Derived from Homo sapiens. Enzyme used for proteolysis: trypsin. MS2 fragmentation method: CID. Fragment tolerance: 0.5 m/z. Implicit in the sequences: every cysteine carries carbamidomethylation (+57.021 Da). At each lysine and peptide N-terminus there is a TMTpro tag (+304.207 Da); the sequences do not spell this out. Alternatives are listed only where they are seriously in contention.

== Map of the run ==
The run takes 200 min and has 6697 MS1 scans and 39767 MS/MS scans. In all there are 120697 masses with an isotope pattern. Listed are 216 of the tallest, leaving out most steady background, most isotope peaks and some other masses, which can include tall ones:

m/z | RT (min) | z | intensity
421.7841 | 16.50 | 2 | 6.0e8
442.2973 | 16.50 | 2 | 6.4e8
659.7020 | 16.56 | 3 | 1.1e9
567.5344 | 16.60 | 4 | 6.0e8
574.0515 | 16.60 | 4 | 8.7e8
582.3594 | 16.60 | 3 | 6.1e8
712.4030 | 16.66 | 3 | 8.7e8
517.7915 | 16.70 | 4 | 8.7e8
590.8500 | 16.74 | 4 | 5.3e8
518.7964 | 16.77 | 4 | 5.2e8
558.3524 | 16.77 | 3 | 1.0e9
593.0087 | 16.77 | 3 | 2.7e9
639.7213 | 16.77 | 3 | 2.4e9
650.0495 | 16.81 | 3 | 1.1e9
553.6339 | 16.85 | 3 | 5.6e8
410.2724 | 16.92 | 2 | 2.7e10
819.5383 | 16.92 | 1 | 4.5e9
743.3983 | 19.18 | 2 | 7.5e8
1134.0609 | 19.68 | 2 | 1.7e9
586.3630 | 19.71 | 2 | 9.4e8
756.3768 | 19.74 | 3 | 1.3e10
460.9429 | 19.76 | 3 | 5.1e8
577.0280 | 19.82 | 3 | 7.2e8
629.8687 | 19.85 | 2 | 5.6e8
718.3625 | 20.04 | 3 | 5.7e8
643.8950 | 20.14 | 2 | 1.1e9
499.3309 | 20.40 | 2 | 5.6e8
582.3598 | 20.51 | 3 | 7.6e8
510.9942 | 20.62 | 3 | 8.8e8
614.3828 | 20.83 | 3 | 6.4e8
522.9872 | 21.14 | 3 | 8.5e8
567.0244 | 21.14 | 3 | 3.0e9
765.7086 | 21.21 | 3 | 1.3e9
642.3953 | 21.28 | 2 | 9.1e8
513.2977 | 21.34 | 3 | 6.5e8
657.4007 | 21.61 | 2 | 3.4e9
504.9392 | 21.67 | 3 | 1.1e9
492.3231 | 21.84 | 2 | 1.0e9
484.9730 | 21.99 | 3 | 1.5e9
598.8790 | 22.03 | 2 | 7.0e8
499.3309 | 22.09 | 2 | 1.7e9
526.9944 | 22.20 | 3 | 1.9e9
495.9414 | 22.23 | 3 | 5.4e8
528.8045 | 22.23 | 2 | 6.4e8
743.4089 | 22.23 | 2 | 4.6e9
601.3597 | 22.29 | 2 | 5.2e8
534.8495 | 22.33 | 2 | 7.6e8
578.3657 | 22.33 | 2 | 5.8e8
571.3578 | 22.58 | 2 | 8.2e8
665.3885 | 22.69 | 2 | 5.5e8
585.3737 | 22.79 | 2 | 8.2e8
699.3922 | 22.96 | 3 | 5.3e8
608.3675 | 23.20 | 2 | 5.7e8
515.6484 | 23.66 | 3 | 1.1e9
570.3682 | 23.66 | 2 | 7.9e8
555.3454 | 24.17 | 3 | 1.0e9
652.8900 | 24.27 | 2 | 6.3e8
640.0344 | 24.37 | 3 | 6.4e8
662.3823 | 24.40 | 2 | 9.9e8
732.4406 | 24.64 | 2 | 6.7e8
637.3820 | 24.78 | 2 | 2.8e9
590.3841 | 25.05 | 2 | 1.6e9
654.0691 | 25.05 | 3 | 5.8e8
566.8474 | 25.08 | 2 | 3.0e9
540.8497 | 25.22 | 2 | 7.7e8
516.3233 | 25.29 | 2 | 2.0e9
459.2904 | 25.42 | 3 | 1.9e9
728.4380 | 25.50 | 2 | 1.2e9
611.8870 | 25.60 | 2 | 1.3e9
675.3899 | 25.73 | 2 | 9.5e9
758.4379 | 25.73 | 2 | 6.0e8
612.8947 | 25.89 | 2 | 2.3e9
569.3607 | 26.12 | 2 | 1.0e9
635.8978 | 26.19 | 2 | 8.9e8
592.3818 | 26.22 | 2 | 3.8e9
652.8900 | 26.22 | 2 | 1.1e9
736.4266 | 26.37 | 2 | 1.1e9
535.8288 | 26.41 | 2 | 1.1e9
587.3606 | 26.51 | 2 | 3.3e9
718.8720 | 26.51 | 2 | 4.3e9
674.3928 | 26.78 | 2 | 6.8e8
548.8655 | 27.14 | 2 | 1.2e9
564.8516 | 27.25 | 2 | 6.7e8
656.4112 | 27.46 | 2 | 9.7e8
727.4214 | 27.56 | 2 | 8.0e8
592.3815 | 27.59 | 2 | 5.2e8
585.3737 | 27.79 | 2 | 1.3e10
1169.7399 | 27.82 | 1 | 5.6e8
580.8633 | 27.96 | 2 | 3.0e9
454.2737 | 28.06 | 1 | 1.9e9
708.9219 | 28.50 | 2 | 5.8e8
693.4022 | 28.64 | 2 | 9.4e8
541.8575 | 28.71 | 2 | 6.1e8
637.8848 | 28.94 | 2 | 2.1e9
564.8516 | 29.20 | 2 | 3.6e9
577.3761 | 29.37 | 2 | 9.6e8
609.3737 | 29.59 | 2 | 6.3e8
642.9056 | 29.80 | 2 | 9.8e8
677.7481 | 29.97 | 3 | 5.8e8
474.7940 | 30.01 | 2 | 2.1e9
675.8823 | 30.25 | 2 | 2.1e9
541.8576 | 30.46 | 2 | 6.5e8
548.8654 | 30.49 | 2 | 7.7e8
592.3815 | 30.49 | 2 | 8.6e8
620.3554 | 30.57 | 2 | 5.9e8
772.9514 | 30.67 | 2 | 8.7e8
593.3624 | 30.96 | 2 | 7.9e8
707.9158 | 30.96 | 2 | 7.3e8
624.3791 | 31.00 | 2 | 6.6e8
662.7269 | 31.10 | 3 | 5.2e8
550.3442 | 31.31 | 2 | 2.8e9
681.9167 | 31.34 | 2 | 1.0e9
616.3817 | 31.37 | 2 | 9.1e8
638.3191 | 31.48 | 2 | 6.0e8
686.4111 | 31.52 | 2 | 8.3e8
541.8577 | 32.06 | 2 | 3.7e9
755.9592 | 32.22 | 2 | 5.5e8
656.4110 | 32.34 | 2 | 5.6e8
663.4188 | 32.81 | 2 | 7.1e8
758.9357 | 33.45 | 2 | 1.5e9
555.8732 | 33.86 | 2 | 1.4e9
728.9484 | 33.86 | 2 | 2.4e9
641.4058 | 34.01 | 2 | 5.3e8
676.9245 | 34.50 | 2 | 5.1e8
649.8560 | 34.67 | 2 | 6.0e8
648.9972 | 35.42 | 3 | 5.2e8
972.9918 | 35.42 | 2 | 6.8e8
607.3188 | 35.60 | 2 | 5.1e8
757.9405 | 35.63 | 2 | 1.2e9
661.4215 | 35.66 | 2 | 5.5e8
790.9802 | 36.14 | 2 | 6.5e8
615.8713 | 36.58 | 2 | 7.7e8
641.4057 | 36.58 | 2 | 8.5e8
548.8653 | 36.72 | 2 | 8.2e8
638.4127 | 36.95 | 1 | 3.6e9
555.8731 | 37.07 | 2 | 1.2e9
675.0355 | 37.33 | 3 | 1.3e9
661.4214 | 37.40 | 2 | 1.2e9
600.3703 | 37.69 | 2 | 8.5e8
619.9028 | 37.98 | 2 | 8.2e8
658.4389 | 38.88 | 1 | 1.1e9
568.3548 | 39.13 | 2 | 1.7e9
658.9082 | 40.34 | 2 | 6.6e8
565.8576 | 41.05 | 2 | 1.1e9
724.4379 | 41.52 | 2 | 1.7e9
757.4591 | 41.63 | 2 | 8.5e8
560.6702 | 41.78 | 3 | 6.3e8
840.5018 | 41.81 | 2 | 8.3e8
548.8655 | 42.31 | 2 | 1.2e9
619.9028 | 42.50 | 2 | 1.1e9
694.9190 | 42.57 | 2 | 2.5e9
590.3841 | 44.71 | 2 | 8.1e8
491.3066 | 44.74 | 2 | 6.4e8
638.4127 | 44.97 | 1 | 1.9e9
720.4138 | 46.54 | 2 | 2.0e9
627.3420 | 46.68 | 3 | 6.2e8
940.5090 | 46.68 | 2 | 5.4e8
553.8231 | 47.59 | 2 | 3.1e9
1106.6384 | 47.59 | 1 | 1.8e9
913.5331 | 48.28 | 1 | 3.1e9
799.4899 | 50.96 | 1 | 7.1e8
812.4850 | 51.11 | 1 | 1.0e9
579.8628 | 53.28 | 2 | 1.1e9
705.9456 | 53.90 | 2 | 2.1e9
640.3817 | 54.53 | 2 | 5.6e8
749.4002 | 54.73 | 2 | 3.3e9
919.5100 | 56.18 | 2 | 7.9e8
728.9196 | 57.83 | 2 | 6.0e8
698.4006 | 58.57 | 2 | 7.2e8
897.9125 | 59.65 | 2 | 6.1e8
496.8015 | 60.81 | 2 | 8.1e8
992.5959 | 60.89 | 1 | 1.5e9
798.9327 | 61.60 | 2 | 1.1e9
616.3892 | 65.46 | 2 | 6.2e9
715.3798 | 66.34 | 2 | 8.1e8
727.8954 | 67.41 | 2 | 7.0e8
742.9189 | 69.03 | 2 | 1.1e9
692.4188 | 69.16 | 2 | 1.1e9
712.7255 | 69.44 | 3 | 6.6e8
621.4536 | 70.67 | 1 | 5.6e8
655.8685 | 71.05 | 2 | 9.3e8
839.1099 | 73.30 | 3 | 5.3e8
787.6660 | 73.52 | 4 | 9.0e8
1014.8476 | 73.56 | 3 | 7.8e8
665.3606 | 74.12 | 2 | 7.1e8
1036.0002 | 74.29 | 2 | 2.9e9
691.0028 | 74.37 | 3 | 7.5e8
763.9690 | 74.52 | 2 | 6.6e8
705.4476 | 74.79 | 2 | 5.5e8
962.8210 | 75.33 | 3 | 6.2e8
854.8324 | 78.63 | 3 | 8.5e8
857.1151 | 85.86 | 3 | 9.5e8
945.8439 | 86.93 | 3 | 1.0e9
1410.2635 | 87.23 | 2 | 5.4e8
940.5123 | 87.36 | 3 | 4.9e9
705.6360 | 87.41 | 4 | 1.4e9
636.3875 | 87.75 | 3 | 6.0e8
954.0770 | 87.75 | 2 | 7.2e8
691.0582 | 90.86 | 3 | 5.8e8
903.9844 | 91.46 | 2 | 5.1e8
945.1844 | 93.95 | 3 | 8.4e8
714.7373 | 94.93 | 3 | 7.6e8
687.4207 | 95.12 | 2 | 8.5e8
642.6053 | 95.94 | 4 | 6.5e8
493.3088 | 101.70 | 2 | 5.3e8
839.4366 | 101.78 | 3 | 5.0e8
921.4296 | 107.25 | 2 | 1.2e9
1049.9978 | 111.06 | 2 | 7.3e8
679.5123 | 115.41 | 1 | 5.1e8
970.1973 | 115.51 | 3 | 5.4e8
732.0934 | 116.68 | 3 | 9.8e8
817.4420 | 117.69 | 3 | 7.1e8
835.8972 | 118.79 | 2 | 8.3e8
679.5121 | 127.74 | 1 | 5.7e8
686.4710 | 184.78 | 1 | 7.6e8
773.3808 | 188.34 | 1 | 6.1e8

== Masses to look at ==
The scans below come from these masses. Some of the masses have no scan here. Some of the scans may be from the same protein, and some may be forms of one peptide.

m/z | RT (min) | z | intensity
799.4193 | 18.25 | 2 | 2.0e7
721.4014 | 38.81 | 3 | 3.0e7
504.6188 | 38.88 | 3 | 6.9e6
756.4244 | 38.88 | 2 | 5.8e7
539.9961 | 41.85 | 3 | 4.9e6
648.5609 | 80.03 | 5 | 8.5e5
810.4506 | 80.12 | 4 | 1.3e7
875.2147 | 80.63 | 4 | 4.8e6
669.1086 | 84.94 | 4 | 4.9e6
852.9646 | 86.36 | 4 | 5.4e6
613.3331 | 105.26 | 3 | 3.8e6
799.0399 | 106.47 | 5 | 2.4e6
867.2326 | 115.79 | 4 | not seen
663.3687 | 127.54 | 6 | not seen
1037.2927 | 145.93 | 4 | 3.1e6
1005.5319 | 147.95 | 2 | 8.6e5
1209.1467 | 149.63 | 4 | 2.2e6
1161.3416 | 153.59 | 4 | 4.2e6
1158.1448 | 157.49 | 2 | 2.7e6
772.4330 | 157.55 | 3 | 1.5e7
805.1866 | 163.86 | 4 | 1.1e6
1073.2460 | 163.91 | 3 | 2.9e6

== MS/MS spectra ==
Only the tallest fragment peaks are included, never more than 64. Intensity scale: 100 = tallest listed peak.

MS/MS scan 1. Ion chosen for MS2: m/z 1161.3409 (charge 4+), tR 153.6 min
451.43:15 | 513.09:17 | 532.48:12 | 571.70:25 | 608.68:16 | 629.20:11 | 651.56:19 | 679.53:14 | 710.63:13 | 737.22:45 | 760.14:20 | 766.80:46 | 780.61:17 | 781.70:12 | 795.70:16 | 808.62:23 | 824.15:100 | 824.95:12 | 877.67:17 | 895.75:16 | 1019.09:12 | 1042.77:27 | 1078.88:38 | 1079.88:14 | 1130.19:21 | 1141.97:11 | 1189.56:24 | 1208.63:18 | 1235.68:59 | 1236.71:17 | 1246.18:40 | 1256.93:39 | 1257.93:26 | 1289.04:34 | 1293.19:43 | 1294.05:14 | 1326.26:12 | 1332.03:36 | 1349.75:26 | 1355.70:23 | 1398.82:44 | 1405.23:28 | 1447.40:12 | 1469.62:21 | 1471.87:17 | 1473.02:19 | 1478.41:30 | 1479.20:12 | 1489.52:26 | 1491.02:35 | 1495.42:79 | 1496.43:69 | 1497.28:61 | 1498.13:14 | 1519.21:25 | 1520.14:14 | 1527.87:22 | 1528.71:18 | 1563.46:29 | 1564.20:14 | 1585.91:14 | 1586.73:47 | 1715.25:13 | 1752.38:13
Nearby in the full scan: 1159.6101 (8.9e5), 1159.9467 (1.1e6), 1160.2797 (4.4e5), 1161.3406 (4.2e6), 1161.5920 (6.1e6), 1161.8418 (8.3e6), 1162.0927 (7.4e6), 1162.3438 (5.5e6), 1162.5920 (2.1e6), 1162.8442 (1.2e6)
Ions assigned:
- y1+, 451.43
- y3+, 651.56
- y4+, 780.61
- y7+, 1078.88
- y8++, 608.68
- y11+, 1473.02
- y11++, 737.22
- y17+++, 824.15
- b2+, 532.48
- b3+, 679.53
- b4+, 808.62
- b5+, 895.75
- b6+, 1042.77
- b7+, 1141.97
- b7++, 571.70
- b8+, 1256.93
- b22++, 1585.91
- b5-H2O+, 877.67
- y7+ iso1, 1079.88
- b8+ iso1, 1257.93
Plausible peptides:
#1 NIFESFVDYVAVEQLDGDNKYDAGEHGLQEAEK	confident
Source protein: Ubiquitin carboxyl-terminal hydrolase 7 (USP7, Q93009)

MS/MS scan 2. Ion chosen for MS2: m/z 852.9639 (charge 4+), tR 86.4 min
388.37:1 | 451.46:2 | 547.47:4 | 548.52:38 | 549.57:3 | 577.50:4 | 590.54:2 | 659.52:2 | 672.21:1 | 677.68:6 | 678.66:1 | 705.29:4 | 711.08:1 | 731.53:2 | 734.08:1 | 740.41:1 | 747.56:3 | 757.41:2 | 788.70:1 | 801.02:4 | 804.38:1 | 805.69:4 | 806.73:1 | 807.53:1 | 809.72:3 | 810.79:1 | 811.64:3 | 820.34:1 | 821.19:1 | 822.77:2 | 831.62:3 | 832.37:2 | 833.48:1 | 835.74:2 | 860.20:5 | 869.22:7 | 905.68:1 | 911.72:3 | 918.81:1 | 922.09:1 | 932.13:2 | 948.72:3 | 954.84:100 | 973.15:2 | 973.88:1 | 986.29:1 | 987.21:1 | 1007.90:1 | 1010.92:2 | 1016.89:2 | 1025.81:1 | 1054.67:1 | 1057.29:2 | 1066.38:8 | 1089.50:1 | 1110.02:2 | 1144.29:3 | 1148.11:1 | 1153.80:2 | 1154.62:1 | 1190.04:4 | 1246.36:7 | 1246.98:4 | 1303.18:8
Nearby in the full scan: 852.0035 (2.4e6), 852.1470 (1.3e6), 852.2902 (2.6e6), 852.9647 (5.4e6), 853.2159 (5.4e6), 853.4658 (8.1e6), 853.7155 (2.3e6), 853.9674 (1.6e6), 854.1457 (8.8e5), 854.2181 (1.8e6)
Ions assigned:
- y1+, 451.46
- y2+, 548.52
- y3+, 677.68
- y4+, 805.69
- b4+, 811.64
- b12++, 860.20
- b14++, 973.15
- b16++, 1066.38
- b17++, 1110.02
- b18++, 1190.04
- b19++, 1246.36
- b20++, 1303.18
- b22+++, 954.84
- y2+ iso1, 549.57
- y3+ iso1, 678.66
- y4+ iso1, 806.73
Plausible peptides:
#1 ITYETQISPRPQPESVSCILQEPK	confident
Source protein: Inhibitor of nuclear factor kappa-B kinase subunit beta (IKBKB, O14920)

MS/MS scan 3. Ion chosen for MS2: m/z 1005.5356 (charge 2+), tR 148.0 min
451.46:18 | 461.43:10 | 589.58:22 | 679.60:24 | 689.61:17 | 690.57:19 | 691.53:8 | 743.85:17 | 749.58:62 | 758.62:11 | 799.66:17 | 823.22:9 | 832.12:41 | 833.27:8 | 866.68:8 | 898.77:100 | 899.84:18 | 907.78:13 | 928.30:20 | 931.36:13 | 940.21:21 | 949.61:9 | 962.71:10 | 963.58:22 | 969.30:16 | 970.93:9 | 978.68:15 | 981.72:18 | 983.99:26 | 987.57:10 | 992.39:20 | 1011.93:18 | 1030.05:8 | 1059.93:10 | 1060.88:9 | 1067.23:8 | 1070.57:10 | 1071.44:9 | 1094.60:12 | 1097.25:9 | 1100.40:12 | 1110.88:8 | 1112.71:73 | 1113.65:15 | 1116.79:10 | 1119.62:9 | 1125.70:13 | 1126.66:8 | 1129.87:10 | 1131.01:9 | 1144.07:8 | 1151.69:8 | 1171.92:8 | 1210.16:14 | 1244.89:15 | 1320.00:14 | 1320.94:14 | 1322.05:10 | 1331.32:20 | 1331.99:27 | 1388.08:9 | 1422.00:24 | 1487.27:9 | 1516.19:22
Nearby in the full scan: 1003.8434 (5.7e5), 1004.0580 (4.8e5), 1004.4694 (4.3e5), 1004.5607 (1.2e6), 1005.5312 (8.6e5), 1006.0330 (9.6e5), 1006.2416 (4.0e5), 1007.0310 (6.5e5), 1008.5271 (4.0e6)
Ions assigned:
- y10+, 1112.71
- y13+, 1422.00
- b2+, 461.43
- b3+, 589.58
- b5+, 799.66
- b6+, 898.77
- b7+, 1011.93
- b8+, 1171.92
- b6+ iso1, 899.84
- y10+ iso1, 1113.65
Plausible peptides:
#1 GVQPLVICDGTAFSEL	probable
Source protein: Bombesin receptor-activated protein C6orf89 (C6orf89, Q6UWU4)

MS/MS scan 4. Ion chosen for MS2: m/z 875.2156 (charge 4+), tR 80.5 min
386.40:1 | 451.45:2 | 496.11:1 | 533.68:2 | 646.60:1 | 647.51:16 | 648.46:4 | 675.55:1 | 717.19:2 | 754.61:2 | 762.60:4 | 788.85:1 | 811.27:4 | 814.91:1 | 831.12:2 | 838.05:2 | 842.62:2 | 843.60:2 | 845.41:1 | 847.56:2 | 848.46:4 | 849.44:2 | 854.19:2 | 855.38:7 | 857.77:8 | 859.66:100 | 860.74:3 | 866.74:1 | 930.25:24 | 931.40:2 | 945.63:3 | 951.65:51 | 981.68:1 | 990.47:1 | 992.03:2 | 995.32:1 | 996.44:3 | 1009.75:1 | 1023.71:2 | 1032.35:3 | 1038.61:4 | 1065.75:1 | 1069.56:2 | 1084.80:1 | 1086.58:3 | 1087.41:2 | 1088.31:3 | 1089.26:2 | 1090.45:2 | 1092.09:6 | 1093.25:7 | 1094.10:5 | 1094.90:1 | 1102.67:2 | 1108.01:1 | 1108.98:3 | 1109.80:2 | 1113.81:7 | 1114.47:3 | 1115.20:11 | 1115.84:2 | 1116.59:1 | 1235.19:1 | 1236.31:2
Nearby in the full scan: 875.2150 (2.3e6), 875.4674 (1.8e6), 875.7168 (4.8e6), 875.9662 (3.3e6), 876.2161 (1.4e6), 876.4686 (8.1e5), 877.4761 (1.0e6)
Ions assigned:
- y21+++, 951.65
- b3+, 647.51
- b3+ iso1, 648.46
Plausible peptides:
#1 LNDFRDEQIGQLQELM(ox)QEATKPNR	probable
Source protein: Succinate dehydrogenase assembly factor 3, mitochondrial (SDHAF3, Q9NRP4)

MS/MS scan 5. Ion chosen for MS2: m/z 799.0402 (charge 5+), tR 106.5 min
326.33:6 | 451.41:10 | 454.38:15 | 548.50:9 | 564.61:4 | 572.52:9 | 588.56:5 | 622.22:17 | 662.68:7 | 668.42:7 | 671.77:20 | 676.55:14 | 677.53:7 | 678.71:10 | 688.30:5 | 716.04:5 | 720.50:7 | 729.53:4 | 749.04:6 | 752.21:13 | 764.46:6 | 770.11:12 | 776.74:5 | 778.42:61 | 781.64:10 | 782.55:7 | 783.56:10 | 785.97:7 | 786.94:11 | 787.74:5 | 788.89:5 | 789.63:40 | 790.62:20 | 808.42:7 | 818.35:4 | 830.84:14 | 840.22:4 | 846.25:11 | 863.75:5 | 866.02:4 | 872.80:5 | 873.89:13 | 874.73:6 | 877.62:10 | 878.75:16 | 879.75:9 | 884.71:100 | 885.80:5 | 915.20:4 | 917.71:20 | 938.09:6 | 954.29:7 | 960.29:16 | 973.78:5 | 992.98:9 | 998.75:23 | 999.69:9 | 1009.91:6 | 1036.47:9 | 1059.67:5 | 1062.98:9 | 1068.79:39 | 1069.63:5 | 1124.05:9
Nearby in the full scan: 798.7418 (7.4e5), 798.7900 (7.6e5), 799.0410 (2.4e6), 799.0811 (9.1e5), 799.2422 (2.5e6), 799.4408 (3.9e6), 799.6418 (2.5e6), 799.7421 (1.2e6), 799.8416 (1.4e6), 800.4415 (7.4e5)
Ions assigned:
- y1+, 451.41
- y2+, 588.56
- y4+, 872.80
- y7++, 572.52
- y9++, 678.71
- y10++, 752.21
- y12++, 873.89
- y13++, 938.09
- y14+++, 770.11
- y16+++, 846.25
- y19+++, 960.29
- b3+, 676.55
- b4+, 789.63
- b14++, 1124.05
- y8++ or b8++, 622.22
- b3+ iso1, 677.53
- b4+ iso1, 790.62
Plausible peptides:
#1 IEEIPLDQVDIDKENEM(ox)LVTVAHFHK	confident
Source protein: Ubiquitin carboxyl-terminal hydrolase 7 (USP7, Q93009)

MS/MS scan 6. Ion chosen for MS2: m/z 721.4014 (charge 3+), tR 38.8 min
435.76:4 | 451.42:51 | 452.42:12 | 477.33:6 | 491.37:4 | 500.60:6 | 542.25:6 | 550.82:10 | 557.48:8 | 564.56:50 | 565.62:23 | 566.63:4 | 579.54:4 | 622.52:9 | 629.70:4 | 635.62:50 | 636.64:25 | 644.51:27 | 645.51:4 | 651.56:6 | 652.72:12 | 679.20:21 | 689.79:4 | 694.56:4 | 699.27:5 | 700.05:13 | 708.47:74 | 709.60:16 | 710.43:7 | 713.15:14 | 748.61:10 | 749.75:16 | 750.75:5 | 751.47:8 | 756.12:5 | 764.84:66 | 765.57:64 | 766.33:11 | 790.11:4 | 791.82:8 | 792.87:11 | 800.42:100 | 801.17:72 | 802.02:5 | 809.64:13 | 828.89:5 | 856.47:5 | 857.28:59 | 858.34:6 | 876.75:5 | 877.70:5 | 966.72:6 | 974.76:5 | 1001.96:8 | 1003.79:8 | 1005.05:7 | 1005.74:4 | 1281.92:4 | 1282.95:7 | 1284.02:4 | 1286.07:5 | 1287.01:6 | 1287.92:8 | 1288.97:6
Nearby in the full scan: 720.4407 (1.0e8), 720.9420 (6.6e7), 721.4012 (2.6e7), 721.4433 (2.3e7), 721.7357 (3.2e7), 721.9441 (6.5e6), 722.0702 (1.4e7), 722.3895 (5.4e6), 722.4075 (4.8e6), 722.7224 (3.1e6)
Ions assigned:
- y1+, 451.42
- y2+, 564.56
- y3+, 635.62
- y4+, 748.61
- y5+, 876.75
- y6+, 1005.74
- b1+, 491.37
- b6++, 550.82
- b7++, 579.54
- b10++, 764.84
- b12++, 856.47
- y1+ iso1, 452.42
- y2+ iso1, 565.62
- y3+ iso1, 636.64
Plausible peptides:
#1 WHNQETGEQIAIK	confident
Source protein: Inhibitor of nuclear factor kappa-B kinase subunit beta (IKBKB, O14920)

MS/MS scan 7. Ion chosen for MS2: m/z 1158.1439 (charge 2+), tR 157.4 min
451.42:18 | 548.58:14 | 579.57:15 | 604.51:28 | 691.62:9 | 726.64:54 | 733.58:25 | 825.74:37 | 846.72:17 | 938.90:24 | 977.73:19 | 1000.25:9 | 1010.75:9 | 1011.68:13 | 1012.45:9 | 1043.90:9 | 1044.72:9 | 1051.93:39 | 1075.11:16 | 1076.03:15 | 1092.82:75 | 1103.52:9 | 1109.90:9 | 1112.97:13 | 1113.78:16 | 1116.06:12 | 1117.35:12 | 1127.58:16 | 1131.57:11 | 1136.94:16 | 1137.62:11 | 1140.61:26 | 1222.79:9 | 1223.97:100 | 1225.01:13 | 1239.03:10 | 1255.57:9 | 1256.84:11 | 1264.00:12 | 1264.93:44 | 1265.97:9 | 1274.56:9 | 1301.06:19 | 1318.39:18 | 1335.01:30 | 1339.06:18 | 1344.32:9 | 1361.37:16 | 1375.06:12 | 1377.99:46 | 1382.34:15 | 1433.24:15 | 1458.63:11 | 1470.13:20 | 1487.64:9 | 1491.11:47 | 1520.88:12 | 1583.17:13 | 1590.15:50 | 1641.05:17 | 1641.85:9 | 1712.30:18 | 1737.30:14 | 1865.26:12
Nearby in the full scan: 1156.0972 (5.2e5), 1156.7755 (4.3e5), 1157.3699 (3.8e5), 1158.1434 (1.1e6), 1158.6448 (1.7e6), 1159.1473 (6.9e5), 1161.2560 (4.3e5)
Ions assigned:
- y1+, 451.42
- y2+, 579.57
- y3+, 726.64
- y4+, 825.74
- y5+, 938.90
- y6+, 1051.93
- y8+, 1223.97
- y9+, 1339.06
- y10+, 1470.13
- y11+, 1583.17
- y12+, 1712.30
- b3+, 604.51
- b4+, 733.58
- b5+, 846.72
- b6+, 977.73
- b7+, 1092.82
- b9+, 1264.93
- b10+, 1377.99
- b11+, 1491.11
- b12+, 1590.15
- b13+, 1737.30
- b14+, 1865.26
- y8+ iso1, 1225.01
- b9+ iso1, 1265.97
Plausible peptides:
#1 ALDELMDGDIIVFQK	confident
Source protein: Ubiquitin carboxyl-terminal hydrolase 7 (USP7, Q93009)

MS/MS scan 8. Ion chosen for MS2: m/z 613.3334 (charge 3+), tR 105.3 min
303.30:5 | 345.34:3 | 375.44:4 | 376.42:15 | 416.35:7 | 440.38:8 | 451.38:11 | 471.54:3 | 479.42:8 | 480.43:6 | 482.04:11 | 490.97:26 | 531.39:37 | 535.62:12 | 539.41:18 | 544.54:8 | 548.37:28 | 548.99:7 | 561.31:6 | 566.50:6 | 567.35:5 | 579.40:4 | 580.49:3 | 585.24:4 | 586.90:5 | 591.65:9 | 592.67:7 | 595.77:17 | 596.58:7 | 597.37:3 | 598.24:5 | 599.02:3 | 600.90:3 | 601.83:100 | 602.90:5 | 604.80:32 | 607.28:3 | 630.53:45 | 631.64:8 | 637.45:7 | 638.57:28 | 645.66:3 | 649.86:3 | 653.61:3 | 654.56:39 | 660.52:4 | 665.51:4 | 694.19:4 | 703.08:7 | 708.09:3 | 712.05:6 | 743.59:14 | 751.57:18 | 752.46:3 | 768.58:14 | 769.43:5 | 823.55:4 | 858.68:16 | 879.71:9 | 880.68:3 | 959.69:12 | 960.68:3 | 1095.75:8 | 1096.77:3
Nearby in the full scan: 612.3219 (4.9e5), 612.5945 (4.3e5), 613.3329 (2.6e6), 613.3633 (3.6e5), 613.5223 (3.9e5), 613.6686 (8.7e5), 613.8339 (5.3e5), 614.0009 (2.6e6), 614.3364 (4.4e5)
Ions assigned:
- y2+, 303.30
- y3+, 416.35
- y4+, 531.39
- y5+, 630.53
- y6+, 743.59
- y7+, 858.68
- y8+, 959.69
- y9++, 544.54
- y10++, 600.90
- b3+, 638.57
- b4+, 751.57
- b4++, 376.42
- b5+, 879.71
- b6++, 490.97
- b7+, 1095.75
- b7++, 548.37
- b8++, 604.80
- b9++, 654.56
- b10++, 712.05
- b11++, 768.58
- y9-H2O++, 535.62
- b6-H2O++, 482.04
- a2+ or b7-H2O++, 539.41
- y5+ iso1, 631.64
- b4+ iso1, 752.46
- b5+ iso1, 880.68
- y8+ iso1, 960.68
- b7+ iso1, 1096.77
Plausible peptides:
#1 MMALQTDIVDLQR	confident
Source protein: Inhibitor of nuclear factor kappa-B kinase subunit beta (IKBKB, O14920)

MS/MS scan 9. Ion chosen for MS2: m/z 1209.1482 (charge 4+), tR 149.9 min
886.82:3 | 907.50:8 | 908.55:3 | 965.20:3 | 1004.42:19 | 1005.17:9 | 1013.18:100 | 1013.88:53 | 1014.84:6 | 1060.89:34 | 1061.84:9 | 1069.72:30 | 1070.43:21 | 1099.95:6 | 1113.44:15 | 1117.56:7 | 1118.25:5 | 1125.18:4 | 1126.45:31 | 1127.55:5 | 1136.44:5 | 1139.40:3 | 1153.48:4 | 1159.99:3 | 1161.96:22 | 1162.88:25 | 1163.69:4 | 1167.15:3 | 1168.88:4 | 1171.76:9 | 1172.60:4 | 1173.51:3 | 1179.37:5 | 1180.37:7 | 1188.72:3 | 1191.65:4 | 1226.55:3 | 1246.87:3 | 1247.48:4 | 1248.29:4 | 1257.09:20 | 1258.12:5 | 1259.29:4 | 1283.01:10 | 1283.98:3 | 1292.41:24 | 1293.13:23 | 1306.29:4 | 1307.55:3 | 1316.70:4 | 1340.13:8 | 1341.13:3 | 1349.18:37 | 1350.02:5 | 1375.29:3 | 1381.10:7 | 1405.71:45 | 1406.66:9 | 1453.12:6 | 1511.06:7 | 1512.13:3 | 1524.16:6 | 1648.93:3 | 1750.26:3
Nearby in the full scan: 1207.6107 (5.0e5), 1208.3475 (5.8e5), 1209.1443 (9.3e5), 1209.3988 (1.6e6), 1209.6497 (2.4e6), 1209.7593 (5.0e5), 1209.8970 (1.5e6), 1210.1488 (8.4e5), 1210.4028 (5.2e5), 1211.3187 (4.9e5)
Ions assigned:
- y11++, 907.50
- y13++, 1013.18
- y14++, 1069.72
- y15++, 1126.45
- y16++, 1161.96
- y18++, 1246.87
- b7+, 1060.89
- b18++, 1171.76
- b20++, 1257.09
- b21++, 1292.41
- b23++, 1405.71
- b18-H2O++, 1162.88
- b22-H2O++ or b22-NH3++, 1340.13
- b22++ or y32+++, 1349.18
- b7+ iso1, 1061.84
Plausible peptides:
#1 IQQDTGIPEEDQELLQEAGLALIPDKPATQCISDGK	probable
Source protein: Inhibitor of nuclear factor kappa-B kinase subunit beta (IKBKB, O14920)

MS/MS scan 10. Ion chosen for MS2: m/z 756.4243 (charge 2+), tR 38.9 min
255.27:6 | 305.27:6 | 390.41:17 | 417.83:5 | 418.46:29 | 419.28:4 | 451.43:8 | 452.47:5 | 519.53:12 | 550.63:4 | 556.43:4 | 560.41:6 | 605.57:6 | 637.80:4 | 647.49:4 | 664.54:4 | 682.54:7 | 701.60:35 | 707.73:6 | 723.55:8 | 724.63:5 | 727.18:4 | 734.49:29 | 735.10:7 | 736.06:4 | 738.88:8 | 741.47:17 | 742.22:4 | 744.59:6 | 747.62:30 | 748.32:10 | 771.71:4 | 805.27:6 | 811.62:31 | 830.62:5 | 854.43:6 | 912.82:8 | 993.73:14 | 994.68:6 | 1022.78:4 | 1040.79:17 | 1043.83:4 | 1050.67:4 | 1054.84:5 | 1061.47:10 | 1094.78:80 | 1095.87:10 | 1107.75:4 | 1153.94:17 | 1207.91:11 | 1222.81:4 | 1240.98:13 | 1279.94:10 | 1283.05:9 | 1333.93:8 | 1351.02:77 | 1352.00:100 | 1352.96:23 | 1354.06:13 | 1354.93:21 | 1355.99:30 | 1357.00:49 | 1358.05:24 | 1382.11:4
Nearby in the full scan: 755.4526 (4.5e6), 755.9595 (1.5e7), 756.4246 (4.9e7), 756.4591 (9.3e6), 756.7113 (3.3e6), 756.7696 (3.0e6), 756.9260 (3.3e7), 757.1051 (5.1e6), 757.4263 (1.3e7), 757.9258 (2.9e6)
Ions assigned:
- y6+, 701.60
- y7+, 830.62
- y8+, 993.73
- y9+, 1094.78
- b1+, 418.46
- b2+, 519.53
- b3+, 682.54
- b4+, 811.62
- b5+, 912.82
- b6+, 1040.79
- b7+, 1153.94
- b8+, 1240.98
- y2-NH3+, 255.27
- b3-H2O+, 664.54
- b6-H2O+, 1022.78
- b8-H2O+, 1222.81
- a1+, 390.41
- precursor-H2O++, 747.62
- b1+ iso1, 419.28
- y8+ iso1, 994.68
- y9+ iso1, 1095.87
Plausible peptides:
#1 ITYETQISPR	confident
Source protein: Inhibitor of nuclear factor kappa-B kinase subunit beta (IKBKB, O14920)

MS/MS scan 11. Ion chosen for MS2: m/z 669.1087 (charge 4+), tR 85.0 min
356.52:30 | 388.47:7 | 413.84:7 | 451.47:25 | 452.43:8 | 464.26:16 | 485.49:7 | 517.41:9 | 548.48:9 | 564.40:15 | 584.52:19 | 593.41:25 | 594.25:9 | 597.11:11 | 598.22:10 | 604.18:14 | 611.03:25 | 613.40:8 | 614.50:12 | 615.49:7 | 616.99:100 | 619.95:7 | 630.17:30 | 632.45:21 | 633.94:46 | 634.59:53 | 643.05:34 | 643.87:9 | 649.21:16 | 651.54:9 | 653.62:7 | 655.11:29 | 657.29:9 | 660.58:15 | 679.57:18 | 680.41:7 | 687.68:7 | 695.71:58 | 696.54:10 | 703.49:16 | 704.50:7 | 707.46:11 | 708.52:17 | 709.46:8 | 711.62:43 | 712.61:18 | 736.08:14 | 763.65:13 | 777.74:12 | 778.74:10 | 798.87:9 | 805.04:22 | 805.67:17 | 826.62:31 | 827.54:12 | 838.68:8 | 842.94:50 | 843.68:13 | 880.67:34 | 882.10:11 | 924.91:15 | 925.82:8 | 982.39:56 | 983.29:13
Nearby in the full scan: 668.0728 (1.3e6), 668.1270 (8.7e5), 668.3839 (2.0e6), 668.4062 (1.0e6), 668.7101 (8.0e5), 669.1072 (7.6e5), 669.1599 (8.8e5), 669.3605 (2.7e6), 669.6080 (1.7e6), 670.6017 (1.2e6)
Ions assigned:
- y1+, 451.47
- y2+, 614.50
- y3+, 711.62
- y3++, 356.52
- y4+, 826.62
- y4++, 413.84
- y5++, 630.17
- y6++, 695.71
- b4+, 838.68
- b5++, 485.49
- b7++, 593.41
- b8++, 643.05
- b9++, 708.52
- b10++, 924.91
- b11++, 982.39
- b8-H2O++, 633.94
- y3+ iso1, 712.61
- y4+ iso1, 827.54
Plausible peptides:
#1 FQEEMDTVMKDPYK	confident
Source protein: Nucleolar GTP-binding protein 2 (GNL2, Q13823)

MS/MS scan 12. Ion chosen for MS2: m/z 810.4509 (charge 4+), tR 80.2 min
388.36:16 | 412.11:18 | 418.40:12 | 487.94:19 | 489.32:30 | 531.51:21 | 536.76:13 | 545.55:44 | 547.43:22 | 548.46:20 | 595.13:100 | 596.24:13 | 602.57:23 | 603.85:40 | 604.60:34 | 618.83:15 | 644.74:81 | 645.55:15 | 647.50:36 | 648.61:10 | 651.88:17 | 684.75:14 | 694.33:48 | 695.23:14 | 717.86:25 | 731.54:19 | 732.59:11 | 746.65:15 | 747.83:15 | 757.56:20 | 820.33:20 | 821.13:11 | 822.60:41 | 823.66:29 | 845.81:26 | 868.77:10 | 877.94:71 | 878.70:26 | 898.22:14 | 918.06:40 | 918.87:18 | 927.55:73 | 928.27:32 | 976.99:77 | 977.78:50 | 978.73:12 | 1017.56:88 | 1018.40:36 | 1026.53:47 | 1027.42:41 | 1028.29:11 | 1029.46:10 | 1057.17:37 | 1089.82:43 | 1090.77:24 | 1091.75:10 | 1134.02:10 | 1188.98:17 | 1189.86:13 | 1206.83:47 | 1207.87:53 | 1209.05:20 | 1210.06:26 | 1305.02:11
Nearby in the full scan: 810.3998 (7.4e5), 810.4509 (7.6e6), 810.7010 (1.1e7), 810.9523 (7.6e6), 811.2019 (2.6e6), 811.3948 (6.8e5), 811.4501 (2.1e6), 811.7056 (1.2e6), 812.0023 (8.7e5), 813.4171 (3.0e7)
Ions assigned:
- y4+, 489.32
- y7+, 822.60
- y7++, 412.11
- y11+, 1206.83
- y12++, 820.33
- y12+++, 547.43
- y13++, 877.94
- y14+++, 618.83
- y15++, 976.99
- y16++, 1026.53
- y16+++, 684.75
- y17+++, 717.86
- b1+, 418.40
- b2+, 531.51
- b3+, 602.57
- b4+, 731.54
- b5+, 845.81
- b7+, 1089.82
- b13++, 1017.56
- b8+ or y19-H2O++, 1188.98
- b4+ iso1, 732.59
- b7+ iso1, 1090.77
Plausible peptides:
#1 LLAENEDVVVVDKPSSIPVHPCGR	confident
Source protein: Pseudouridylate synthase RPUSD2 (RPUSD2, Q8IZ73)

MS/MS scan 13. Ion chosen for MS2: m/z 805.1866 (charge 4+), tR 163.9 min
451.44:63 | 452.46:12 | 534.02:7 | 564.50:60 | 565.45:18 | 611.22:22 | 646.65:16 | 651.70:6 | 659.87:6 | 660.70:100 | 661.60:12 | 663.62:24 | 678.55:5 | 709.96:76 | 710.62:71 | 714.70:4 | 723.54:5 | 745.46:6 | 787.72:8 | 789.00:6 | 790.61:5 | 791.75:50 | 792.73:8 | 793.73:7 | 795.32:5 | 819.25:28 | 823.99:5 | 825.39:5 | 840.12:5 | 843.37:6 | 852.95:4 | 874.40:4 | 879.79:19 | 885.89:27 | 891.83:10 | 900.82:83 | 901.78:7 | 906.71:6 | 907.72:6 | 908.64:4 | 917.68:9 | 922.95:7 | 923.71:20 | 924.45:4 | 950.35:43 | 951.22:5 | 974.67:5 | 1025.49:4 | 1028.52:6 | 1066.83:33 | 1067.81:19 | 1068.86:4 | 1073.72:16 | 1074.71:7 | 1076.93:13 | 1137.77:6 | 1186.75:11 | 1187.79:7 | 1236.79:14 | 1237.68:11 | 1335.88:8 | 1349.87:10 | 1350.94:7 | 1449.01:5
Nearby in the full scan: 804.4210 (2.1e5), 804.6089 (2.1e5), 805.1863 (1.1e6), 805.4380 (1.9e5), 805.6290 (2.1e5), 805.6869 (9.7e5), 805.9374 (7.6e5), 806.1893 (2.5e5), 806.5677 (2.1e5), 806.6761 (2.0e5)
Ions assigned:
- y1+, 451.44
- y2+, 564.50
- y3+, 663.62
- y12++, 819.25
- y13++, 900.82
- y14++, 950.35
- y17++, 1076.93
- b3+, 678.55
- b5+, 906.71
- b6+, 1066.83
- b8++, 611.22
- b12++, 840.12
- y3-NH3+, 646.65
- y6-H2O+, 974.67
- b9++ or b3-H2O+, 660.70
- b11++ or b4+, 791.75
- y5+ or y13-H2O++, 891.83
- y1+ iso1, 452.46
- b6+ iso1, 1067.81
Plausible peptides:
#1 IFLIDCPGVVYPSEDSETDIVLK	confident
Source protein: Nucleolar GTP-binding protein 2 (GNL2, Q13823)

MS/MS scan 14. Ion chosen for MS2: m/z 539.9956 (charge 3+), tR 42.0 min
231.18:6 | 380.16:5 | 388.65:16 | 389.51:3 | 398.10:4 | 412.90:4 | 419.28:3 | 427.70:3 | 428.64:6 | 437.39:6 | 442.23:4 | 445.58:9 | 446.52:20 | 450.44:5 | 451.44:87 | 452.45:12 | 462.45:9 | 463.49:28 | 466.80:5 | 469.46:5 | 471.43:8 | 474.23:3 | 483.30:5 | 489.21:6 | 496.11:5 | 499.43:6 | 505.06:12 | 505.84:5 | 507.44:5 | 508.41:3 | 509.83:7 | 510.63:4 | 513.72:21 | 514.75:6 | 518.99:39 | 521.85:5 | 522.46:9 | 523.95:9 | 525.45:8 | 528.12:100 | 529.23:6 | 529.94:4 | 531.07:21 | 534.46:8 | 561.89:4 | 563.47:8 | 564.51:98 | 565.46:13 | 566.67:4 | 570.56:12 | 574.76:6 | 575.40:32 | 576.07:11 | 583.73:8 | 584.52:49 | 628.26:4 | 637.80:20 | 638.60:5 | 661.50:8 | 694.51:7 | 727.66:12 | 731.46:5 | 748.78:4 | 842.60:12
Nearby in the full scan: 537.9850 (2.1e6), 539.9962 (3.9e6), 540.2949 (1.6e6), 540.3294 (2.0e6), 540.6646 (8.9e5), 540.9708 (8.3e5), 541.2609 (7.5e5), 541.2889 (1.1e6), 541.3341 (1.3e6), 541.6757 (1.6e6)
Ions assigned:
- y1+, 451.44
- y2+, 564.51
- y5++, 462.45
- b4+, 842.60
- b6++, 528.12
- b6-H2O++, 518.99
- y2+ iso1, 565.46
Plausible peptides:
#1 M(ox)WGFLVLK	possible
Source protein: Putative uncharacterized protein SSBP3-AS1 (SSBP3-AS1, Q7Z2R9), if the peptide is right

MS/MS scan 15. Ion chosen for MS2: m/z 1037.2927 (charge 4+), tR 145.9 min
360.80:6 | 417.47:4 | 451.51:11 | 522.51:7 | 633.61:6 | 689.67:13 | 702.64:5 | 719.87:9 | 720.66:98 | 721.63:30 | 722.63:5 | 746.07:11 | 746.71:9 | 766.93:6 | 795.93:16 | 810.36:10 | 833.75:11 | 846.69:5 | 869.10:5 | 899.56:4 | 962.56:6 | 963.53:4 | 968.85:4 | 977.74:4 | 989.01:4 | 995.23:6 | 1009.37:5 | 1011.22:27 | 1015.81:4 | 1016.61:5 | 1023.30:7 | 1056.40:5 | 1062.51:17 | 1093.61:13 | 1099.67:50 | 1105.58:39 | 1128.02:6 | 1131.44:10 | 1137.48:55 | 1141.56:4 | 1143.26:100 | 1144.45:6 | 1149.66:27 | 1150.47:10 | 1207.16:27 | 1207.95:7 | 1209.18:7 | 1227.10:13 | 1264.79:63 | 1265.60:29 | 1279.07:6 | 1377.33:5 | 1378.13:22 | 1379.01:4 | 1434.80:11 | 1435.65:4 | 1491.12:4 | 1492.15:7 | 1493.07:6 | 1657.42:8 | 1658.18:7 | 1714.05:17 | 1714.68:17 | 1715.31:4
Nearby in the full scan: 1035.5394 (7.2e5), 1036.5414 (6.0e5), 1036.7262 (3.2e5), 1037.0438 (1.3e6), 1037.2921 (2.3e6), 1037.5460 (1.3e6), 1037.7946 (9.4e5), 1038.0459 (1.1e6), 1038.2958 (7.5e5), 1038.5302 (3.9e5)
Ions assigned: no assignments
Plausible peptides: no peptide assigned

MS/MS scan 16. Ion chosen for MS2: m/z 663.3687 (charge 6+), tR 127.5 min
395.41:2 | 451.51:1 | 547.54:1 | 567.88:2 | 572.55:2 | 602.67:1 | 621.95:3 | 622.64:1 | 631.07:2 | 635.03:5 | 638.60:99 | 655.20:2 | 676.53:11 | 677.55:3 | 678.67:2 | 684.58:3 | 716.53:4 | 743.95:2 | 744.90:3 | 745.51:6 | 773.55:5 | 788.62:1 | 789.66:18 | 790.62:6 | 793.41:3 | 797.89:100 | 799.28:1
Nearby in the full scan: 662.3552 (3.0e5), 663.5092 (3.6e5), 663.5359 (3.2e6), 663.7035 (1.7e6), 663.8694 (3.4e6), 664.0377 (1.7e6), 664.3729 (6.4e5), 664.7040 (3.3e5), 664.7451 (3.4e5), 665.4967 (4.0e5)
Relative to scan 5, the neutral mass is about 16.00 Da lighter. Recurring here: scan 5's b3+, b4+ and y7++.
Ions assigned:
- y7++, 572.55
- b3+, 676.53
- b4+, 789.66
- b3+ iso1, 677.55
- b4+ iso1, 790.62
Plausible peptides:
#1 IEEIPLDQVDIDKENEMLVTVAHFHK	probable
Source protein: Ubiquitin carboxyl-terminal hydrolase 7 (USP7, Q93009)

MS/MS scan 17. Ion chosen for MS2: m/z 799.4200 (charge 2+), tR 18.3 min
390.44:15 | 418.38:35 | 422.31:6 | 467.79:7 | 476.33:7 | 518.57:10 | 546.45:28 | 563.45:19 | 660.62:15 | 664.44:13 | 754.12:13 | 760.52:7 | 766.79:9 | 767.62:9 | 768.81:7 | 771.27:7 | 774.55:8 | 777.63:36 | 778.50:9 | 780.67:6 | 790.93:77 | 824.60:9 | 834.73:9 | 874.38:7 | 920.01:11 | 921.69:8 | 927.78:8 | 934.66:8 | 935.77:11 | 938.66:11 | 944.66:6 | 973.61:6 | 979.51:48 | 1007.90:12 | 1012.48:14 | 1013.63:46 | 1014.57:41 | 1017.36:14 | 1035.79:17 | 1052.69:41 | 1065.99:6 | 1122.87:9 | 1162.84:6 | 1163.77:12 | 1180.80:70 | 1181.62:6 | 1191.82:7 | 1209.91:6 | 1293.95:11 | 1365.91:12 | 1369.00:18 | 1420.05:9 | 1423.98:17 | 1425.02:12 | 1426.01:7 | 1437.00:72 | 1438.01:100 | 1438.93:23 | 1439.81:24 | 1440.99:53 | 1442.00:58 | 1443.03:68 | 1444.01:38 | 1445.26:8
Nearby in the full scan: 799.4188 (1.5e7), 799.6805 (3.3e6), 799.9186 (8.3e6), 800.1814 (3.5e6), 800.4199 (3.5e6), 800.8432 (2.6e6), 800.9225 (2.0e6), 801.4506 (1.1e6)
Ions assigned:
- y4+, 476.33
- y5+, 563.45
- y6+, 664.44
- y7+, 824.60
- y8+, 938.66
- y9+, 1052.69
- y10+, 1180.80
- b1+, 418.38
- b3+, 660.62
- b4+, 774.55
- b5+, 934.66
- b6+, 1035.79
- b7+, 1122.87
- b8+, 1209.91
- b10+, 1423.98
- y8-NH3+, 921.69
- y10-H2O+, 1162.84
- y10-NH3+, 1163.77
- b8-H2O+, 1191.82
- a1+, 390.44
- a2+, 518.57
- b2+ or y5-NH3+, 546.45
- y10+ iso1, 1181.62
- b10+ iso1, 1425.02
Plausible peptides:
#1 LQNNCTSSITR	confident
Source protein: Transmembrane protein 120A (TMEM120A, Q9BXJ8)

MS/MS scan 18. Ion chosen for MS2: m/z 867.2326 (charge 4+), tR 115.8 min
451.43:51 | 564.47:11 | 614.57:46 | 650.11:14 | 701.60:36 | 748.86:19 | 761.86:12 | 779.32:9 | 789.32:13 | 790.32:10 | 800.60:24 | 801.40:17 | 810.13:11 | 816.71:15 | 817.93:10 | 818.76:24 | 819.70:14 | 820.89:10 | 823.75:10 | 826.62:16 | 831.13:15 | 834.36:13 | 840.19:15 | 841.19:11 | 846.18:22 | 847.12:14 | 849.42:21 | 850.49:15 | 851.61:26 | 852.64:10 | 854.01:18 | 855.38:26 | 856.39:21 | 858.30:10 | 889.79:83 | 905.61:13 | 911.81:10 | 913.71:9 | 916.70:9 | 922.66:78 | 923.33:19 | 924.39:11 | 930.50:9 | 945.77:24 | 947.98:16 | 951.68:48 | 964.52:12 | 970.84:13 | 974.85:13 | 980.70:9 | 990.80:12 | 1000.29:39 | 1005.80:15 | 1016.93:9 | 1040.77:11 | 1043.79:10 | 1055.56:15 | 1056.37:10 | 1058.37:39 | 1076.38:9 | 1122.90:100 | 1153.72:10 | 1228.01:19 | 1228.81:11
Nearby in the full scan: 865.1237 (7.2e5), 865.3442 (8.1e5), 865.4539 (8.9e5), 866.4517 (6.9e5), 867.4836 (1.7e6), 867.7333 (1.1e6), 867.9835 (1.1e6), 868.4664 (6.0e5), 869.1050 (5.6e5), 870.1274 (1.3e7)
Ions assigned:
- y1+, 451.43
- y2+, 614.57
- y3+, 701.60
- y4+, 800.60
- b13++, 1058.37
- b14++, 1122.90
- b16++, 1228.01
Plausible peptides:
#1 VEGEFPTEEVTCKEPILVVSYK	probable
Source protein: Pseudouridylate synthase RPUSD2 (RPUSD2, Q8IZ73)

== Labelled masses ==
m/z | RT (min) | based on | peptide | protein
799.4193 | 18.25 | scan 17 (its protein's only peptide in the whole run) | LQNNCTSSITR | TMEM120A (rests on one peptide)
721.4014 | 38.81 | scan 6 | WHNQETGEQIAIK | IKBKB
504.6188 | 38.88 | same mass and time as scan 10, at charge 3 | ITYETQISPR | IKBKB
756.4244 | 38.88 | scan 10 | ITYETQISPR | IKBKB
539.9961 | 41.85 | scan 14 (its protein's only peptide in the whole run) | M(ox)WGFLVLK (uncertain) | SSBP3-AS1, if the peptide is right (rests on one peptide)
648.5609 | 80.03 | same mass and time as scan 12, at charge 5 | LLAENEDVVVVDKPSSIPVHPCGR | RPUSD2
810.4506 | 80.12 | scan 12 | LLAENEDVVVVDKPSSIPVHPCGR | RPUSD2
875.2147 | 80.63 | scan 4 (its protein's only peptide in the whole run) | LNDFRDEQIGQLQELM(ox)QEATKPNR | SDHAF3 (rests on one peptide)
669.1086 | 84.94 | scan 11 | FQEEMDTVMKDPYK | GNL2
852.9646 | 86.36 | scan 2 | ITYETQISPRPQPESVSCILQEPK | IKBKB
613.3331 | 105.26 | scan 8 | MMALQTDIVDLQR | IKBKB
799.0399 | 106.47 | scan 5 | IEEIPLDQVDIDKENEM(ox)LVTVAHFHK | USP7
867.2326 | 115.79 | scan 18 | VEGEFPTEEVTCKEPILVVSYK | RPUSD2
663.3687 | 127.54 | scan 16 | IEEIPLDQVDIDKENEMLVTVAHFHK | USP7
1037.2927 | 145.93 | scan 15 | no label | -
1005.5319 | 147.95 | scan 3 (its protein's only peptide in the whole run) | GVQPLVICDGTAFSEL | C6orf89 (rests on one peptide)
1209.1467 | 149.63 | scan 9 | IQQDTGIPEEDQELLQEAGLALIPDKPATQCISDGK | IKBKB
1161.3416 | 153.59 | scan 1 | NIFESFVDYVAVEQLDGDNKYDAGEHGLQEAEK | USP7
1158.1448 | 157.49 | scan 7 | ALDELMDGDIIVFQK | USP7
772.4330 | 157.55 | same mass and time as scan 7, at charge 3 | ALDELMDGDIIVFQK | USP7
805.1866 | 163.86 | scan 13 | IFLIDCPGVVYPSEDSETDIVLK | GNL2
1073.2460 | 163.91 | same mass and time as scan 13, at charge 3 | IFLIDCPGVVYPSEDSETDIVLK | GNL2

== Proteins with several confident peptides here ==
- Scans 1, 5, 7 and 16: 3 peptides of Ubiquitin carboxyl-terminal hydrolase 7 (USP7, Q93009). These scans cover residues 359-391, 756-770 and 972-997 of its 1102 residues.
- Scans 2, 6, 8, 9 and 10: 5 peptides of Inhibitor of nuclear factor kappa-B kinase subunit beta (IKBKB, O14920). These scans cover residues 32-44, 340-375, 395-418 and 537-549 of its 756 residues.
- Scans 11 and 13: 2 peptides of Nucleolar GTP-binding protein 2 (GNL2, Q13823). These scans cover residues 95-108 and 357-379 of its 731 residues.
- Scans 12 and 18: 2 peptides of Pseudouridylate synthase RPUSD2 (RPUSD2, Q8IZ73). These scans cover residues 225-248 and 310-331 of its 545 residues.